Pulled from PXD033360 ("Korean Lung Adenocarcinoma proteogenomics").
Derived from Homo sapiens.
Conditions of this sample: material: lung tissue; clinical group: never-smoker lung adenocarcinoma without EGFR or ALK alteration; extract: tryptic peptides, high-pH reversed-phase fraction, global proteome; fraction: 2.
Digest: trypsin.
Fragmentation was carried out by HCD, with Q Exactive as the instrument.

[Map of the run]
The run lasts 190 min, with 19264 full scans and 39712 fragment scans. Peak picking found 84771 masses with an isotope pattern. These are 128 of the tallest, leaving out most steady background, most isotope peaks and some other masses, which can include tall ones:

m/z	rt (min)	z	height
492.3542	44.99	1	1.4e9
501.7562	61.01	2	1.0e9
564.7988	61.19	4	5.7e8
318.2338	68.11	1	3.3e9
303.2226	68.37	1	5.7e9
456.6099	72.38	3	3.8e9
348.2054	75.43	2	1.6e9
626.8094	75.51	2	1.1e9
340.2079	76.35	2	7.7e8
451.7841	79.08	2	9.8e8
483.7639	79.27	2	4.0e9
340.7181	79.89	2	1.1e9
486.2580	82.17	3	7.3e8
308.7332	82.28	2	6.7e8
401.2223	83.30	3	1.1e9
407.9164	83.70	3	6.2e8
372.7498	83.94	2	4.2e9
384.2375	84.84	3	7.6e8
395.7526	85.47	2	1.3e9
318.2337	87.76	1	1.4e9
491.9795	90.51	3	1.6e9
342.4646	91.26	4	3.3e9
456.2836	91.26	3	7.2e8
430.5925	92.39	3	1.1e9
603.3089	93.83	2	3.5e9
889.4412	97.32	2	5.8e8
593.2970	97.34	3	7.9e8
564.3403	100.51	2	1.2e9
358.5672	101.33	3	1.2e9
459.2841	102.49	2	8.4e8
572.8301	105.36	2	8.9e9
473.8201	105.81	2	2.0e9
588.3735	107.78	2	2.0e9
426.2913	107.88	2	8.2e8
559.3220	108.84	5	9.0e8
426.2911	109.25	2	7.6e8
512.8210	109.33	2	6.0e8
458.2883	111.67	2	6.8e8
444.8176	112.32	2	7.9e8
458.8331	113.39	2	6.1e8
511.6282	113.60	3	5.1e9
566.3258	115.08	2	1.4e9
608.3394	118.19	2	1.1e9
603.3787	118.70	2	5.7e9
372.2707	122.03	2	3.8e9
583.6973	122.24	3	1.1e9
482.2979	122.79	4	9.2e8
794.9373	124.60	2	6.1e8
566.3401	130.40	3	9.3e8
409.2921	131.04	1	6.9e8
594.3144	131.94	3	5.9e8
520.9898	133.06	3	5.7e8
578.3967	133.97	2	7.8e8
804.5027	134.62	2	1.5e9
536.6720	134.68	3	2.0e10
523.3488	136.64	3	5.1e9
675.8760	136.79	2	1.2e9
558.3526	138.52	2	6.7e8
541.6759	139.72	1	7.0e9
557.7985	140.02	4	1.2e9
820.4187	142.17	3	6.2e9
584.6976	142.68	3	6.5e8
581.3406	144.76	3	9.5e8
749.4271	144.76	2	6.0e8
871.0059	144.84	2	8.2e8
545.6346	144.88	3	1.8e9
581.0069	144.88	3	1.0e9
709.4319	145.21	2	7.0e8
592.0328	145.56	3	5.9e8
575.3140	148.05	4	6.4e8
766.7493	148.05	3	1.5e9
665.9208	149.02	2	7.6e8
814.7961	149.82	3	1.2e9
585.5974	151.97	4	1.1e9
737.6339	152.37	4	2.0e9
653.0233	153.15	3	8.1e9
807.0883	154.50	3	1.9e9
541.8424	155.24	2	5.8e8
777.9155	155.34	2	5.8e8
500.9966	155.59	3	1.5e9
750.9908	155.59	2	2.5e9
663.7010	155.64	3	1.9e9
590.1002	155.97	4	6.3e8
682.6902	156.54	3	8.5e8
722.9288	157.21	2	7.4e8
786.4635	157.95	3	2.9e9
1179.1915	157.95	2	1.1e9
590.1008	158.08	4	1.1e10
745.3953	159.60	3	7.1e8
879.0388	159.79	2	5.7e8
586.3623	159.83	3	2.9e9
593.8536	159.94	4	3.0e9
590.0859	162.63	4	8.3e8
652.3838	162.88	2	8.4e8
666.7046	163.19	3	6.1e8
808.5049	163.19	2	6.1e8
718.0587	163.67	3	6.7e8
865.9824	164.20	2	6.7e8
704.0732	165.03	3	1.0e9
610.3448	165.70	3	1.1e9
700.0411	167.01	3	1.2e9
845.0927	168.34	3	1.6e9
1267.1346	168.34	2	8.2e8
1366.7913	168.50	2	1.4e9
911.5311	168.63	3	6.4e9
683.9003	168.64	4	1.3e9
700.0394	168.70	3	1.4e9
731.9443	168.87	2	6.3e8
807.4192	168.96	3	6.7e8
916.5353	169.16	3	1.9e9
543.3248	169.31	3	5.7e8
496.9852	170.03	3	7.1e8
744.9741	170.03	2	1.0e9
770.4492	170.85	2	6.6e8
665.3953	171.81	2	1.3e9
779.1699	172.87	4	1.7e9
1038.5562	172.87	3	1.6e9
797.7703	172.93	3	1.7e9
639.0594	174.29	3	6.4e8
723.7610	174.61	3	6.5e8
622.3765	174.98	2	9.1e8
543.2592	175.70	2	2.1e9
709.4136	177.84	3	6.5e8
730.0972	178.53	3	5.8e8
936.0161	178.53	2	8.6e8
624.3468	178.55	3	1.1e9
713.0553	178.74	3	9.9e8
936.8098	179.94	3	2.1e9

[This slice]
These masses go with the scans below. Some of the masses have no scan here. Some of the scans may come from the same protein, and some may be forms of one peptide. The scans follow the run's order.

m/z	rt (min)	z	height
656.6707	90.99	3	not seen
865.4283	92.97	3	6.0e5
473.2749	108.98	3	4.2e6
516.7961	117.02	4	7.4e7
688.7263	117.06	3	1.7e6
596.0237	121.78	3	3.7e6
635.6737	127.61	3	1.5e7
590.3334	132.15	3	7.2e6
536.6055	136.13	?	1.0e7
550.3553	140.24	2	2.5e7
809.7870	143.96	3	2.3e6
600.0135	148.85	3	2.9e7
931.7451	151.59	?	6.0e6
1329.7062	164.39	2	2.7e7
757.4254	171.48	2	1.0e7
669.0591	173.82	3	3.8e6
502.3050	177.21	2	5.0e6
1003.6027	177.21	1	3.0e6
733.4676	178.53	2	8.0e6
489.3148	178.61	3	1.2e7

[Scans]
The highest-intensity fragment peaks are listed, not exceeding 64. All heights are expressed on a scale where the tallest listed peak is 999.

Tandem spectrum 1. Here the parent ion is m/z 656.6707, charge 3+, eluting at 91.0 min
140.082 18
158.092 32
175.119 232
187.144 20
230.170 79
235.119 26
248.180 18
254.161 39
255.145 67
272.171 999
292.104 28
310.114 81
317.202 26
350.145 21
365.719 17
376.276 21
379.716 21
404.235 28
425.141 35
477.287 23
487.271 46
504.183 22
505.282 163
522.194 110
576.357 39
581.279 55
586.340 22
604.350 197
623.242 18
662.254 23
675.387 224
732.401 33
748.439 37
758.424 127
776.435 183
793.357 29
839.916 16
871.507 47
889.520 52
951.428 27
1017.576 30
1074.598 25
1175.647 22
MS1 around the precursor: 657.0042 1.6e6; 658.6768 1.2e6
Fragment assignments: 175.119: y1 +R, 272.171: y2 +P, 581.279: y5 +HGD, 793.357: y7 +PD, 951.428: y9 +GT, 317.202: b1 +[+229.1629]-S, 404.235: b2 +S, 505.282: b3 +T, 604.350: b4 +V, 675.387: b5 +A, 776.435: b6 +T, 889.520: b7 +L, 1017.576: b8 +Q, 1074.598: b9 +G, 1175.647: b10 +T, 158.092: y1-NH3, 254.161: y2-H2O, 255.145: y2-NH3, 487.271: b3-H2O, 586.340: b4-H2O, 758.424: b6-H2O, 871.507: b7-H2O, 839.916: b15-H2O^2, 477.287: a3, 576.357: a4, 748.439: a6, 310.114: int(DHG), 350.145: int(PDH), 425.141: int(DHGD), 522.194: int(PDHGD), 230.170: whole tag
Assignment: [+229.1629]-SSTVATLQGTPDHGDPR
Est. probability: 99%
Alternatives: -
Protein: Mitotic interactor and substrate of PLK1 (MISP, Q8IVT2)

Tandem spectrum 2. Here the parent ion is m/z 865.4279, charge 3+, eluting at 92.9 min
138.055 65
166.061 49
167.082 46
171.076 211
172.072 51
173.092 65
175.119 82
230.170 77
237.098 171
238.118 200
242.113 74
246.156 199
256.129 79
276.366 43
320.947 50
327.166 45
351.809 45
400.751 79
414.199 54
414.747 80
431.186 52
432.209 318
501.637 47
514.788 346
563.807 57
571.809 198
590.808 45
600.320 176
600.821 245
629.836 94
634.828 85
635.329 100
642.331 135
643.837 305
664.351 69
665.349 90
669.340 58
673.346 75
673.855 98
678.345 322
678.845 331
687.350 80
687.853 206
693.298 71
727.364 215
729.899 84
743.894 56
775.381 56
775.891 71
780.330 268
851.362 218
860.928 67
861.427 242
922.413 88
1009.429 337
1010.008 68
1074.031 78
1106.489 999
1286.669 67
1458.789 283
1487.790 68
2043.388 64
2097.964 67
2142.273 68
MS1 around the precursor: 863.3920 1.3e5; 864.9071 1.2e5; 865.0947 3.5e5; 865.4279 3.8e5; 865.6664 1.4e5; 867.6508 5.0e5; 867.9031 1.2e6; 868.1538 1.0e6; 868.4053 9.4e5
Fragment assignments: 175.119: y1 +R, 246.156: y2 +A, 693.298: y6, 780.330: y7 +S, 851.362: y8 +A, 922.413: y9 +A, 1009.429: y10 +S, 1106.489: y11 +P, 414.747: b5^2, 514.788: b7^2 +AE, 571.809: b8^2 +N, 600.320: b9^2 +G, 1286.669: b10 +S, 643.837: b10^2, 687.350: b11^2 +S, 743.894: b12^2 +L, 1074.031: b19^2, 634.828: b10-H2O^2, 635.329: b10-NH3^2, 678.345: b11-H2O^2, 678.845: b11-NH3^2, 172.072: int(NG), 238.118: int(PSA-H2O), 256.129: int(PSA), 327.166: int(PSAA), 414.199: int(PSAAS), 230.170: whole tag, 600.821: b9^2 isotope, 687.853: b11^2 isotope
Assignment: [+229.1629]-RLNQSAENGSSLPSAASSC[+57.0215]AEAR selected as M+2
Est. probability: 99%
Alternatives: -
Protein: ATPase family gene 2 protein homolog A (AFG2A, Q8NB90)

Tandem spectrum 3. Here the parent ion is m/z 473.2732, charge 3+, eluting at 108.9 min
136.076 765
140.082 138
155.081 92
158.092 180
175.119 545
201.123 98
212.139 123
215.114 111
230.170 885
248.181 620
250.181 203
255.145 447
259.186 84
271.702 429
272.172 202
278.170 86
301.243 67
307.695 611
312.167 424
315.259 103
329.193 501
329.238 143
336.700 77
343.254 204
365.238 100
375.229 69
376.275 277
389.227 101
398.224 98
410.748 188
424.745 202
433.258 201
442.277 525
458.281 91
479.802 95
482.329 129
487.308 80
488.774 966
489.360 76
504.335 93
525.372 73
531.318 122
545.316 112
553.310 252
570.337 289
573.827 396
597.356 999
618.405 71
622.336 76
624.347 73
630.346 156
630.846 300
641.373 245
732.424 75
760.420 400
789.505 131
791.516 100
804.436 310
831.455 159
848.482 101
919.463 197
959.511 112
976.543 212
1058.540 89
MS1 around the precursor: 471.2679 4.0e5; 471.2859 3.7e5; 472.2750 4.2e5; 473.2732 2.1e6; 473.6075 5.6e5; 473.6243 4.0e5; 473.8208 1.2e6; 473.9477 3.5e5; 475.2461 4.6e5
Fragment assignments: 175.119: y1 +R, 272.172: y2 +P, 329.193: y3 +G, 442.277: y4 +L, 570.337: y5 +Q, 641.373: y6 +A, 804.436: y7 +Y, 919.463: y8 +D, 343.254: b1 +[+229.1629]-L, 250.181: b2^2 +R, 307.695: b3^2 +D, 389.227: b4^2 +Y, 848.482: b5 +A, 424.745: b5^2, 976.543: b6 +Q, 488.774: b6^2, 545.316: b7^2 +L, 573.827: b8^2 +G, 158.092: y1-NH3, 255.145: y2-NH3, 312.167: y3-NH3, 553.310: y5-NH3, 624.347: y6-NH3, 1058.540: y9-NH3, 482.329: b2-NH3, 597.356: b3-NH3, 760.420: b4-NH3, 831.455: b5-NH3, 959.511: b6-NH3, 315.259: a1, 155.081: int(GP), 136.076: Imm-Y, 230.170: whole tag
Assignment: [+229.1629]-LRDYAQLGPR
Est. probability: 99%
Alternatives: -
Protein: WASH complex subunit 5 (WASHC5, Q12768)

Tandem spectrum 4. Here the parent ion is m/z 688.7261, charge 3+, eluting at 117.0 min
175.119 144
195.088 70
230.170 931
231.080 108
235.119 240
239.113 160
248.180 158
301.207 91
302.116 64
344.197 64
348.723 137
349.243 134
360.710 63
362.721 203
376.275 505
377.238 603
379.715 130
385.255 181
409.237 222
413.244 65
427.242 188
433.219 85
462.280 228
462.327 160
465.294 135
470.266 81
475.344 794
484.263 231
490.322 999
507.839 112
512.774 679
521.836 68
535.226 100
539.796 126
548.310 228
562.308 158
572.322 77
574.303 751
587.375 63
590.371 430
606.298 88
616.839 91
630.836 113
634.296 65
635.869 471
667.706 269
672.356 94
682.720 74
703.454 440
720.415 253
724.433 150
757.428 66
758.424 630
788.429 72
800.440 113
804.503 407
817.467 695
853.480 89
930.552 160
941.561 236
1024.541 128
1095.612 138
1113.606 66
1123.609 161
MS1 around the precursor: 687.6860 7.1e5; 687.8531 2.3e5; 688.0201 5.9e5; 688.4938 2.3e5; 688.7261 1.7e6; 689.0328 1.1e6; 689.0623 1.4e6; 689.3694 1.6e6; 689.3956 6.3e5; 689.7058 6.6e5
Fragment assignments: 376.275: y1 +K[+229.1629], 475.344: y2 +V, 590.371: y3 +D, 703.454: y4 +I, 804.503: y5 +T, 941.561: y6 +H, 377.238: b1 +[+229.1629]-F, 490.322: b2 +I, 587.375: b3 +P, 724.433: b4 +H, 362.721: b4^2, 853.480: b5 +E, 427.242: b5^2, 484.263: b6^2 +N, 1024.541: b7 +G, 512.774: b7^2, 1123.609: b8 +V, 562.308: b8^2, 630.836: b9^2 +H, 462.280: y6-H2O^2, 672.356: b10-H2O^2, 349.243: a1, 462.327: a2, 1095.612: a8, 682.720: precursor-H2O^3, 235.119: int(PH), 239.113: int(HT), 535.226: int(PHENG), 634.296: int(PHENGV), 230.170: whole tag
Assignment: [+229.1629]-FIPHENGVHTIDVK[+229.1629]
Est. probability: 99%
Alternatives: -
Protein: Filamin-B (FLNB, O75369)
Likely interfering peptide: [+229.1629]-AASDIAM[+15.9949]TELPPTHPIR [z=3] - 175.119: y1, 385.255: y3, 574.303: b4, 720.415: y6, 758.424: b6, 817.467: y7, 930.552: y8

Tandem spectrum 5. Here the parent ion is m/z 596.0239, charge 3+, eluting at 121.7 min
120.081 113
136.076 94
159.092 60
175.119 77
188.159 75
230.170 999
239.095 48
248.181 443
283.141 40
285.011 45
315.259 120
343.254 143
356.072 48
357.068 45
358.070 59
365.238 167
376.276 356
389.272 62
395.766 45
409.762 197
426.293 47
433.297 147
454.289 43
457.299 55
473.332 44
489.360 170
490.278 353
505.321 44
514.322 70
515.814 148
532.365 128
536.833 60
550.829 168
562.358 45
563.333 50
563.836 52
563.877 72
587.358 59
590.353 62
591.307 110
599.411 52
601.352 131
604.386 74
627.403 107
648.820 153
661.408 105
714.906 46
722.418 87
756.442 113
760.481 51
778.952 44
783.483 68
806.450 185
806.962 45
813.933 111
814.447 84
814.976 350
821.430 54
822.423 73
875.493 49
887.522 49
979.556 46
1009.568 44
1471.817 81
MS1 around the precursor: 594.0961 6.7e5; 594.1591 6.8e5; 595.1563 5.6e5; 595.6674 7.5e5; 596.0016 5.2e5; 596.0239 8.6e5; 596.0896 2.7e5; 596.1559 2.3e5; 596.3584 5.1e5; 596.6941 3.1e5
Fragment assignments: 376.276: y1 +K[+229.1629], 433.297: y2 +G, 532.365: y3 +V, 661.408: y4 +E, 760.481: y5 +V, 515.814: y7^2 +NR, 722.418: y11^2, 343.254: b1 +[+229.1629]-L, 457.299: b2 +N, 514.322: b3 +G, 627.403: b4 +L, 756.442: b5 +E, 563.333: b8^2 +NRV, 1009.568: b7-NH3, 315.259: a1, 599.411: a4, 590.353: precursor-NH3^3, 230.170: whole tag, 563.836: b8^2 isotope
Assignment: [+229.1629]-LNGLENRVEVGK[+229.1629]
Est. probability: 99%
Alternatives: -
Protein: Filamin-B (FLNB, O75369)

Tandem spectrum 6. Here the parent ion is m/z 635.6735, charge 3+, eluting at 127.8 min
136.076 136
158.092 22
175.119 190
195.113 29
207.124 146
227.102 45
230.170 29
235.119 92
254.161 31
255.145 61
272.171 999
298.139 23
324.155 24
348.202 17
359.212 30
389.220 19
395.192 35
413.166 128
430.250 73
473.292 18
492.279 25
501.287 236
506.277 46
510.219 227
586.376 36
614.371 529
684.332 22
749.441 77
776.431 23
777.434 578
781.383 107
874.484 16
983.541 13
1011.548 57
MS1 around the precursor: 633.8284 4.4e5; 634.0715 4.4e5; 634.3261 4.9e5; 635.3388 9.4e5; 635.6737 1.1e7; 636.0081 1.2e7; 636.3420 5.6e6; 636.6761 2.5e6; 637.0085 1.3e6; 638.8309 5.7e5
Fragment assignments: 175.119: y1 +R, 272.171: y2 +P, 684.332: y6, 781.383: y7 +P, 359.212: b1 +[+229.1629]-E, 430.250: b2 +A, 501.287: b3 +A, 614.371: b4 +L, 777.434: b5 +Y, 874.484: b6 +P, 1011.548: b7 +H, 506.277: b7^2, 158.092: y1-NH3, 254.161: y2-H2O, 255.145: y2-NH3, 473.292: a3, 586.376: a4, 749.441: a5, 195.113: int(PP), 207.124: int(PH-CO), 227.102: int(PE), 235.119: int(PH), 298.139: int(PEA), 324.155: int(PPE), 348.202: int(PHL), 395.192: int(PPEA), 413.166: int(PEAD), 510.219: int(PPEAD), 136.076: Imm-Y, 230.170: whole tag
Assignment: [+229.1629]-EAALYPHLPPEADPR
Est. probability: 99%
Alternatives: -
Protein: Sequestosome-1 (SQSTM1, Q13501)

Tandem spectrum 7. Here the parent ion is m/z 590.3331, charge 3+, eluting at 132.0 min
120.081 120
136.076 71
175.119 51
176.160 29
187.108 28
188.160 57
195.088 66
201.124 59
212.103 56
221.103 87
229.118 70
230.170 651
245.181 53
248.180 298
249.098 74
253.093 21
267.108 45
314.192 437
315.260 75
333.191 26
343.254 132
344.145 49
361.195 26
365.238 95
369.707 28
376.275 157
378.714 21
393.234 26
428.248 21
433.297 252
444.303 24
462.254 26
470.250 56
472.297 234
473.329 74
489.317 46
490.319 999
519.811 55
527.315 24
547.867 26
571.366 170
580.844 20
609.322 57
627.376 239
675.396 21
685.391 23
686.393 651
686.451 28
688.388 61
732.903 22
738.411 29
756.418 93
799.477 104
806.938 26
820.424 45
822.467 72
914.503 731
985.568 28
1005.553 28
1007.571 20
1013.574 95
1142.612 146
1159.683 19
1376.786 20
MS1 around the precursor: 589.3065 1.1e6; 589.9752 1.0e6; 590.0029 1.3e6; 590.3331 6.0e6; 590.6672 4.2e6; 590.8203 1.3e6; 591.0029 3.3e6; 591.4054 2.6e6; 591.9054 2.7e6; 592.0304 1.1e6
Fragment assignments: 376.275: y1 +K[+229.1629], 433.297: y2 +G, 490.319: y3 +G, 627.376: y4 +H, 314.192: y4^2, 756.418: y5 +E, 378.714: y5^2, 428.248: y6^2 +V, 343.254: b1 +[+229.1629]-I, 472.297: b2 +E, 571.366: b3 +V, 686.393: b4 +D, 799.477: b5 +I, 914.503: b6 +D, 1013.574: b7 +V, 1142.612: b8 +E, 738.411: y5-H2O, 369.707: y5-H2O^2, 315.260: a1, 444.303: a2, 195.088: int(HG), 201.124: int(EV-CO), 229.118: int(EV), 249.098: int(EH-H2O), 267.108: int(EH), 344.145: int(EVD), 230.170: whole tag
Assignment: [+229.1629]-IEVDIDVEHGGK[+229.1629]
Est. probability: 99%
Alternatives: -
Protein: Sequestosome-1 (SQSTM1, Q13501)

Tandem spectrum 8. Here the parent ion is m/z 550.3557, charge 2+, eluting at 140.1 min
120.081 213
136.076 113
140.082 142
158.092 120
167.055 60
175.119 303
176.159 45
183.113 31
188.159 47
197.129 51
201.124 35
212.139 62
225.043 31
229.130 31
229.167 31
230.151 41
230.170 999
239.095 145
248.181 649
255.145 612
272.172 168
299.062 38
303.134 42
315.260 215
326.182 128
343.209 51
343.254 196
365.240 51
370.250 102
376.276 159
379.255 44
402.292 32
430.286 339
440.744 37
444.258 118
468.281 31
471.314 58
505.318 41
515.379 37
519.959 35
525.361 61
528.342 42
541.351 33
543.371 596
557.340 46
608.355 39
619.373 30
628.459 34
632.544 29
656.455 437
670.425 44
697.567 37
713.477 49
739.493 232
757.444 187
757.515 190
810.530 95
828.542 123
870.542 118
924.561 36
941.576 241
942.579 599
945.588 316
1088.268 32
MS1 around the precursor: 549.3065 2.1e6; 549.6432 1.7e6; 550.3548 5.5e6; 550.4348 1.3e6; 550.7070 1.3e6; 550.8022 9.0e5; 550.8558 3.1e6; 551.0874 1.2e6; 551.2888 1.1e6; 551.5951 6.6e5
Fragment assignments: 175.119: y1 +R, 272.172: y2 +P, 343.209: y3 +A, 444.258: y4 +T, 557.340: y5 +I, 670.425: y6 +L, 343.254: b1 +[+229.1629]-L, 430.286: b2 +S, 543.371: b3 +L, 656.455: b4 +I, 828.542: b6 +TA, 158.092: y1-NH3, 255.145: y2-NH3, 326.182: y3-NH3, 525.361: b3-H2O, 739.493: b5-H2O, 810.530: b6-H2O, 315.260: a1, 402.292: a2, 515.379: a3, 628.459: a4, 541.351: precursor-H2O^2, 183.113: int(SL-H2O), 201.124: int(SL), 230.170: whole tag
Assignment: [+229.1629]-LSLITAPR
Est. probability: 99%
Alternatives: -
Protein: Mitotic interactor and substrate of PLK1 (MISP, Q8IVT2)

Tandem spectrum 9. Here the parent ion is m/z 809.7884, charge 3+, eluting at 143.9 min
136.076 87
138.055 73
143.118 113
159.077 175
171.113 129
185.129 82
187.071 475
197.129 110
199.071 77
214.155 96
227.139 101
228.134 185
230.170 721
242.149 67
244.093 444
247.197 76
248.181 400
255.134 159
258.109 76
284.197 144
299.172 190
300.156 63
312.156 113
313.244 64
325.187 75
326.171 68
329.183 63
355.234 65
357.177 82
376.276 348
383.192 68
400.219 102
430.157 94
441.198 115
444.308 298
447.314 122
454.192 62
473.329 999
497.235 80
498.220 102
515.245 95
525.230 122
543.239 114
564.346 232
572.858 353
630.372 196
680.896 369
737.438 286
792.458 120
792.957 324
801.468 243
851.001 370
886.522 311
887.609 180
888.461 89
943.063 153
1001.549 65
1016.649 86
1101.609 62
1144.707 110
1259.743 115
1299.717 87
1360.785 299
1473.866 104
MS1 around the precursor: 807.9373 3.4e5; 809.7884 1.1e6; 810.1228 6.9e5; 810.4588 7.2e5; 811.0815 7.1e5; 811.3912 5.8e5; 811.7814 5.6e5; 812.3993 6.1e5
Fragment assignments: 376.276: y1 +K[+229.1629], 473.329: y2 +P, 887.609: y4 +GK[+229.1629], 444.308: y4^2, 1016.649: y5 +E, 1144.707: y6 +Q, 572.858: y6^2, 1259.743: y7 +D, 630.372: y7^2, 1360.785: y8 +T, 680.896: y8^2, 1473.866: y9 +I, 737.438: y9^2, 801.468: y10^2 +Q, 851.001: y11^2 +V, 886.522: y12^2 +A, 943.063: y13^2 +L, 187.071: b2 +DA, 244.093: b3 +G, 430.157: b5 +EG, 543.239: b6 +L, 564.346: y6-NH3^2, 792.458: y10-H2O^2, 792.957: y10-NH3^2, 525.230: b6-H2O, 159.077: a2, 515.245: a6, 143.118: int(GL-CO), 171.113: int(GL), 185.129: int(LA), 214.155: int(QI-CO), 228.134: int(VQ), 242.149: int(QI), 258.109: int(QE), 284.197: int(GLL), 299.172: int(AVQ), 300.156: int(EGL), 355.234: int(GLLA), 357.177: int(GEGL), 230.170: whole tag
Assignment: DAGEGLLAVQITDQEGK[+229.1629]PK[+229.1629]
Est. probability: 99%
Alternatives: -
Protein: Filamin-B (FLNB, O75369)

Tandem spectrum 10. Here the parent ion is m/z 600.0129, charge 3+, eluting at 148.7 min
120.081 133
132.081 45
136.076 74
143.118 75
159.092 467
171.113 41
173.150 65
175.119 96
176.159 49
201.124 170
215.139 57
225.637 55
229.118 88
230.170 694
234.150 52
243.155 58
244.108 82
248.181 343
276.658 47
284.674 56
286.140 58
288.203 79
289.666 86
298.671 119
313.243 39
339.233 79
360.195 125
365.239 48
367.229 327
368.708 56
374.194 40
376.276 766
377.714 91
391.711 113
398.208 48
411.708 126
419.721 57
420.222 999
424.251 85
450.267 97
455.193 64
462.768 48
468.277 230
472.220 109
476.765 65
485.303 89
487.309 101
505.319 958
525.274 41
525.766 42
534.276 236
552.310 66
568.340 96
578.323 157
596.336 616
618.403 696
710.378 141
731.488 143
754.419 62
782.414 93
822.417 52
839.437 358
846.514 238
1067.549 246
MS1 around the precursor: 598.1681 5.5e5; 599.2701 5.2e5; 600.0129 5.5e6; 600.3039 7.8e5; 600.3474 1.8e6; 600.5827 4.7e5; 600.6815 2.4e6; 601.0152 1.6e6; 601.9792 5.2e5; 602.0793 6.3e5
Fragment assignments: 376.276: y1 +K[+229.1629], 505.319: y2 +E, 618.403: y3 +L, 731.488: y4 +I, 846.514: y5 +D, 367.229: b1 +[+229.1629]-H, 468.277: b2 +T, 596.336: b3 +Q, 298.671: b3^2, 782.414: b4 +W, 391.711: b4^2, 839.437: b5 +G, 420.222: b5^2, 476.765: b6^2 +I, 1067.549: b7 +D, 534.276: b7^2, 487.309: y2-H2O, 450.267: b2-H2O, 225.637: b2-H2O^2, 578.323: b3-H2O, 289.666: b3-H2O^2, 822.417: b5-NH3, 411.708: b5-NH3^2, 525.274: b7-H2O^2, 525.766: b7-NH3^2, 339.233: a1, 568.340: a3, 754.419: a4, 143.118: int(GI-CO), 171.113: int(GI), 201.124: int(ID-CO), 229.118: int(ID), 244.108: int(WG), 286.140: int(GID), 472.220: int(WGID), 159.092: Imm-W, 230.170: whole tag
Assignment: [+229.1629]-HTQWGIDILEK[+229.1629]
Est. probability: 99%
Alternatives: -
Protein: Formin-binding protein 1 (FNBP1, Q96RU3)

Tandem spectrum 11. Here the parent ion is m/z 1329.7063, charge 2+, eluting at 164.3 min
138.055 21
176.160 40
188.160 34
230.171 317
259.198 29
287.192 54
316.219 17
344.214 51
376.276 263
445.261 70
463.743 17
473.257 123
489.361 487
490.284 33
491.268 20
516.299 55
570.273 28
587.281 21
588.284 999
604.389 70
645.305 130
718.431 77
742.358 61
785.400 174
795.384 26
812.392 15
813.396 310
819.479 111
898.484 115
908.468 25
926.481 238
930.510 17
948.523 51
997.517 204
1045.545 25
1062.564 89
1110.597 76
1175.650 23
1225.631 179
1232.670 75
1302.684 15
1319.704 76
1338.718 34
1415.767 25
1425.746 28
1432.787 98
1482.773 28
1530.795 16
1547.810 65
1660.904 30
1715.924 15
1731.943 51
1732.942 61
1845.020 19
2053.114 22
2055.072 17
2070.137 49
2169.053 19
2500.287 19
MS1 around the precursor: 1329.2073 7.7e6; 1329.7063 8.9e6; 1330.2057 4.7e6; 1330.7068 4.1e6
Fragment assignments: 376.276: y1 +K[+229.1629], 489.361: y2 +L, 604.389: y3 +D, 718.431: y4 +N, 819.479: y5 +T, 948.523: y6 +E, 1062.564: y7 +N, 1175.650: y8 +I, 1232.670: y9 +G, 1319.704: y10 +S, 1432.787: y11 +L, 1547.810: y12 +D, 1660.904: y13 +I, 1731.943: y14 +A, 1845.020: y15 +I, 2070.137: y18 +GPA, 287.192: b1 +[+229.1629]-G, 344.214: b2 +G, 473.257: b3 +E, 588.284: b4 +D, 645.305: b5 +G, 742.358: b6 +P, 813.396: b7 +A, 926.481: b8 +I, 997.517: b9 +A, 1110.597: b10 +I, 1225.631: b11 +D, 1338.718: b12 +L, 1425.746: b13 +S, 1482.773: b14 +G, 2169.053: b20, 930.510: y6-H2O, 1045.545: y7-NH3, 1302.684: y10-NH3, 1415.767: y11-NH3, 1530.795: y12-NH3, 2053.114: y18-NH3, 570.273: b4-H2O, 795.384: b7-H2O, 908.468: b8-H2O, 259.198: a1, 316.219: a2, 445.261: a3, 785.400: a7, 898.484: a8, 230.171: whole tag, 1732.942: y14 isotope
Assignment: [+229.1629]-GGEDGPAIAIDLSGINETNDLK[+229.1629] selected as M+1
Est. probability: 99%
Alternatives: -
Protein: Plastin-1 (PLS1, Q14651)

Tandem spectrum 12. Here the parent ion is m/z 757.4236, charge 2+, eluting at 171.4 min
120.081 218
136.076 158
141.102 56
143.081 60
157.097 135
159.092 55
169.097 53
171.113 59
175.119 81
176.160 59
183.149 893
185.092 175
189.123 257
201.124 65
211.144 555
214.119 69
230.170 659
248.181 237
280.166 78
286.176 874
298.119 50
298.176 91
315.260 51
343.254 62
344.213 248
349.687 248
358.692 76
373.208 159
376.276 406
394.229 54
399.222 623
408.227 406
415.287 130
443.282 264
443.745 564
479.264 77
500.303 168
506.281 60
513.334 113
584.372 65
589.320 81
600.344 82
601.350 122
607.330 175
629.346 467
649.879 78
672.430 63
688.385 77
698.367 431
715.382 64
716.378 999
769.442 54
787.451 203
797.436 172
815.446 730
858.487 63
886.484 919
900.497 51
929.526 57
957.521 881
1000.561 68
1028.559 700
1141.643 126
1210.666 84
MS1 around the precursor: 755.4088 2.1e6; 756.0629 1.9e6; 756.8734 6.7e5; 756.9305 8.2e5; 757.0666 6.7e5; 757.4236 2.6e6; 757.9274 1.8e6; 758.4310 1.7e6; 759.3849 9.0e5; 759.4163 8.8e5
Fragment assignments: 189.123: y2 +LG, 286.176: y3 +P, 373.208: y4 +S, 344.213: b1 +[+229.1629]-N, 443.282: b2 +V, 500.303: b3 +G, 629.346: b4 +E, 716.378: b5 +S, 815.446: b6 +V, 886.484: b7 +A, 957.521: b8 +A, 1028.559: b9 +A, 1141.643: b10 +L, 171.113: y2-H2O, 698.367: b5-H2O, 797.436: b6-H2O, 1210.666: b11-H2O, 415.287: a2, 601.350: a4, 688.385: a5, 787.451: a6, 858.487: a7, 929.526: a8, 1000.561: a9, 143.081: int(AA), 157.097: int(VG), 183.149: int(PL-CO), 185.092: int(SP), 201.124: int(LS), 211.144: int(PL), 214.119: int(AAA), 280.166: int(LSP-H2O), 298.176: int(LSP), 230.170: whole tag
Assignment: [+229.1629]-NVGESVAAALSPLG
Est. probability: 99%
Alternatives: -
Protein: Sequestosome-1 (SQSTM1, Q13501)

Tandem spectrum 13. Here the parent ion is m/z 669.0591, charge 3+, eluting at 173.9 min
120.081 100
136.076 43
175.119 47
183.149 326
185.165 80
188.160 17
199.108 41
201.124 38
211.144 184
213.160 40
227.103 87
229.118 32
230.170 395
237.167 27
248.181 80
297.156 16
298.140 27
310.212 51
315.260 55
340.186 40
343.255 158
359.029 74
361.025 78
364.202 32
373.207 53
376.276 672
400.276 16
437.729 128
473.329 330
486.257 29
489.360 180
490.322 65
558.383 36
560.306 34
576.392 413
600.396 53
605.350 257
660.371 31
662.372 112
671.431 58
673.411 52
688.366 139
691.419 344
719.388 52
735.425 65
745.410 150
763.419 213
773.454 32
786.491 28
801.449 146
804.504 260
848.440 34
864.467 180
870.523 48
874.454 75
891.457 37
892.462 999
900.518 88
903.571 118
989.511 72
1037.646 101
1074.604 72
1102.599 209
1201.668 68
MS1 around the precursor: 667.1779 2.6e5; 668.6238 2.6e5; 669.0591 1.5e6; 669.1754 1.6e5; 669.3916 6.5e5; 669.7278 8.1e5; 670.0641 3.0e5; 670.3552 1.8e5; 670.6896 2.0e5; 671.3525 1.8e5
Fragment assignments: 376.276: y1 +K[+229.1629], 489.360: y2 +L, 576.392: y3 +S, 691.419: y4 +D, 804.504: y5 +L, 903.571: y6 +V, 343.255: b1 +[+229.1629]-L, 490.322: b2 +F, 605.350: b3 +D, 662.372: b4 +G, 763.419: b5 +T, 892.462: b6 +E, 989.511: b7 +P, 1102.599: b8 +I, 1201.668: b9 +V, 558.383: y3-H2O, 673.411: y4-H2O, 786.491: y5-H2O, 745.410: b5-H2O, 874.454: b6-H2O, 315.260: a1, 735.425: a5, 864.467: a6, 1074.604: a8, 183.149: int(PI-CO), 185.165: int(IV-CO), 199.108: int(EP-CO), 201.124: int(SL), 211.144: int(PI), 213.160: int(IV), 227.103: int(EP), 229.118: int(LD), 310.212: int(PIV), 340.186: int(EPI), 120.081: Imm-F, 230.170: whole tag
Assignment: [+229.1629]-LFDGTEPIVLDSLK[+229.1629]
Est. probability: 99%
Alternatives: -
Protein: BTB/POZ domain-containing protein KCTD1 (KCTD1, Q719H9)

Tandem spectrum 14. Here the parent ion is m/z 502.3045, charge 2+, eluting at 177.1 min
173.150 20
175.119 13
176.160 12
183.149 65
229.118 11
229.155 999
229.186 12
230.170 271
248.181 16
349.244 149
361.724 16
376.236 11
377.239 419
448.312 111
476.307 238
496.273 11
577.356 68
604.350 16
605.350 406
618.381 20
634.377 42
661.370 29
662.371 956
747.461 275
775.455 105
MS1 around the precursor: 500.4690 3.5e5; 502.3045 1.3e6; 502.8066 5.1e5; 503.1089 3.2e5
Fragment assignments: 229.155: y2 +PI, 377.239: b1 +[+229.1629]-F, 476.307: b2 +V, 605.350: b3 +E, 662.371: b4 +G, 775.455: b5 +L, 349.244: a1, 448.312: a2, 577.356: a3, 634.377: a4, 747.461: a5, 229.118: int(VE), 230.170: whole tag
Assignment: [+229.1629]-FVEGLPI
Est. probability: 95%
Alternatives: -
Protein: Malate dehydrogenase, cytoplasmic (MDH1, P40925)

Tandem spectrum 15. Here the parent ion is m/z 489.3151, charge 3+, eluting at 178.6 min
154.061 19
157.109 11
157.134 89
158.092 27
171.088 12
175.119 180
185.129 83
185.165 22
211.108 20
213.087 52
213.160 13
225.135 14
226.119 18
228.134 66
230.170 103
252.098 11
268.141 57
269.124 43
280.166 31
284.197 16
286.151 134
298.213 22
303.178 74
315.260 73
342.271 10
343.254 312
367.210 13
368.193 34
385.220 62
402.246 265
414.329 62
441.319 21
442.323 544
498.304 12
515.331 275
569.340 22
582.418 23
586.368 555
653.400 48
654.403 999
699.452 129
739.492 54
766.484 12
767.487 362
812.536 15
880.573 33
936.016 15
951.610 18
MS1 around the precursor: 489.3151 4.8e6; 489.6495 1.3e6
Fragment assignments: 175.119: y1 +R, 303.178: y2 +Q, 402.246: y3 +V, 515.331: y4 +I, 586.368: y5 +A, 699.452: y6 +L, 812.536: y7 +L, 343.254: b1 +[+229.1629]-L, 442.323: b2 +V, 654.403: b4 +PD, 767.487: b5 +L, 880.573: b6 +L, 951.610: b7 +A, 157.109: y1-H2O, 158.092: y1-NH3, 286.151: y2-NH3, 385.220: y3-NH3, 498.304: y4-NH3, 569.340: y5-NH3, 315.260: a1, 414.329: a2, 739.492: a5, 157.134: int(LA-CO), 185.129: int(LA), 185.165: int(IV-CO), 213.087: int(PD), 213.160: int(IV), 228.134: int(VQ), 284.197: int(AIV), 298.213: int(LLA), 230.170: whole tag
Assignment: [+229.1629]-LVPDLLAIVQR
Est. probability: 99%
Alternatives: -
Protein: HEAT repeat-containing protein 1 (HEATR1, Q9H583)

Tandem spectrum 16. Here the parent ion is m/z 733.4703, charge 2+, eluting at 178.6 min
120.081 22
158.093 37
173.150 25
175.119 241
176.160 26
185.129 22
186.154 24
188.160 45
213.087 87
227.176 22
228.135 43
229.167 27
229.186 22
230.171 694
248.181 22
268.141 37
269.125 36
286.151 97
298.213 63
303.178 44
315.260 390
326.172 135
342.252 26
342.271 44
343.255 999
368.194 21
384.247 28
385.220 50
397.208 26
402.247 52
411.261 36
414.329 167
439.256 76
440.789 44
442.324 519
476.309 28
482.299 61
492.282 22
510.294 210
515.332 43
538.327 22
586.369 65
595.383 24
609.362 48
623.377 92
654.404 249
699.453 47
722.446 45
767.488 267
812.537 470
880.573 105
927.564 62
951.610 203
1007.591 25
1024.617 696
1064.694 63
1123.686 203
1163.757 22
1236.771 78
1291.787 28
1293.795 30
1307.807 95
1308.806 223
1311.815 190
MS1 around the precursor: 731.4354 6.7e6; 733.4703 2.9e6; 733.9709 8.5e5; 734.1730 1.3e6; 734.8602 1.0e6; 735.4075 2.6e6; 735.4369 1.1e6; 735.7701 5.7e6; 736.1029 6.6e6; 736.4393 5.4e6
Same neutral mass as scan 15, in a different charge state and at about the same time. Recurring here: that scan's b7, y1, y2, y3, y4, y5, y6 and y7.
Fragment assignments: 175.119: y1 +R, 303.178: y2 +Q, 402.247: y3 +V, 515.332: y4 +I, 586.369: y5 +A, 699.453: y6 +L, 812.537: y7 +L, 927.564: y8 +D, 1024.617: y9 +P, 1123.686: y10 +V, 343.255: b1 +[+229.1629]-L, 442.324: b2 +V, 654.404: b4 +PD, 767.488: b5 +L, 880.573: b6 +L, 951.610: b7 +A, 1064.694: b8 +I, 1163.757: b9 +V, 158.093: y1-NH3, 286.151: y2-NH3, 385.220: y3-NH3, 1007.591: y9-NH3, 315.260: a1, 414.329: a2, 185.129: int(LA), 213.087: int(PD), 227.176: int(LL), 228.135: int(VQ), 298.213: int(LLA), 326.172: int(PDL), 439.256: int(PDLL), 510.294: int(PDLLA), 623.377: int(PDLLAI), 230.171: whole tag
Assignment: [+229.1629]-LVPDLLAIVQR
Est. probability: 99%
Alternatives: -
Protein: HEAT repeat-containing protein 1 (HEATR1, Q9H583)

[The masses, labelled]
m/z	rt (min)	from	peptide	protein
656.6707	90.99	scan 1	[+229.1629]-SSTVATLQGTPDHGDPR	MISP
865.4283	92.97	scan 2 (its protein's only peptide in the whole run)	[+229.1629]-RLNQSAENGSSLPSAASSC[+57.0215]AEAR selected as M+2	AFG2A (rests on one peptide)
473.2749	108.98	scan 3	[+229.1629]-LRDYAQLGPR	WASHC5
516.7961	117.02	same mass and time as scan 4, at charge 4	[+229.1629]-FIPHENGVHTIDVK[+229.1629]	FLNB
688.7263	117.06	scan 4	[+229.1629]-FIPHENGVHTIDVK[+229.1629]	FLNB
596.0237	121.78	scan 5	[+229.1629]-LNGLENRVEVGK[+229.1629]	FLNB
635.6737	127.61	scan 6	[+229.1629]-EAALYPHLPPEADPR	SQSTM1
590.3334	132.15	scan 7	[+229.1629]-IEVDIDVEHGGK[+229.1629]	SQSTM1
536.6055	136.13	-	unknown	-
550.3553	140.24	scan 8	[+229.1629]-LSLITAPR	MISP
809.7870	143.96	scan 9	DAGEGLLAVQITDQEGK[+229.1629]PK[+229.1629]	FLNB
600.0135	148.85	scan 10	[+229.1629]-HTQWGIDILEK[+229.1629]	FNBP1
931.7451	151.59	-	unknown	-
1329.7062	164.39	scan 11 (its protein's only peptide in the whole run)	[+229.1629]-GGEDGPAIAIDLSGINETNDLK[+229.1629] selected as M+1	PLS1 (rests on one peptide)
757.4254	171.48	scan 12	[+229.1629]-NVGESVAAALSPLG	SQSTM1
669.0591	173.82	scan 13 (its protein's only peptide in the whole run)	[+229.1629]-LFDGTEPIVLDSLK[+229.1629]	KCTD1 (rests on one peptide)
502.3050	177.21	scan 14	[+229.1629]-FVEGLPI	MDH1
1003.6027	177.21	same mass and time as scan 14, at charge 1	[+229.1629]-FVEGLPI	MDH1
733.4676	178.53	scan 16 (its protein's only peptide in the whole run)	[+229.1629]-LVPDLLAIVQR	HEATR1 (rests on one peptide)
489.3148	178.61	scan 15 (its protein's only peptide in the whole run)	[+229.1629]-LVPDLLAIVQR	HEATR1 (rests on one peptide)

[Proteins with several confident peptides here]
- Scans 1 and 8: 2 peptides of Mitotic interactor and substrate of PLK1 (MISP, Q8IVT2). These scans cover residues 155-171 and 334-341 of its 679 residues.
- Scans 4, 5 and 9: 3 peptides of Filamin-B (FLNB, O75369). These scans cover residues 949-960, 1546-1564 and 2347-2360 of its 2602 residues.
- Scans 6, 7 and 12: 3 peptides of Sequestosome-1 (SQSTM1, Q13501). These scans cover residues 239-264 and 379-393 of its 440 residues.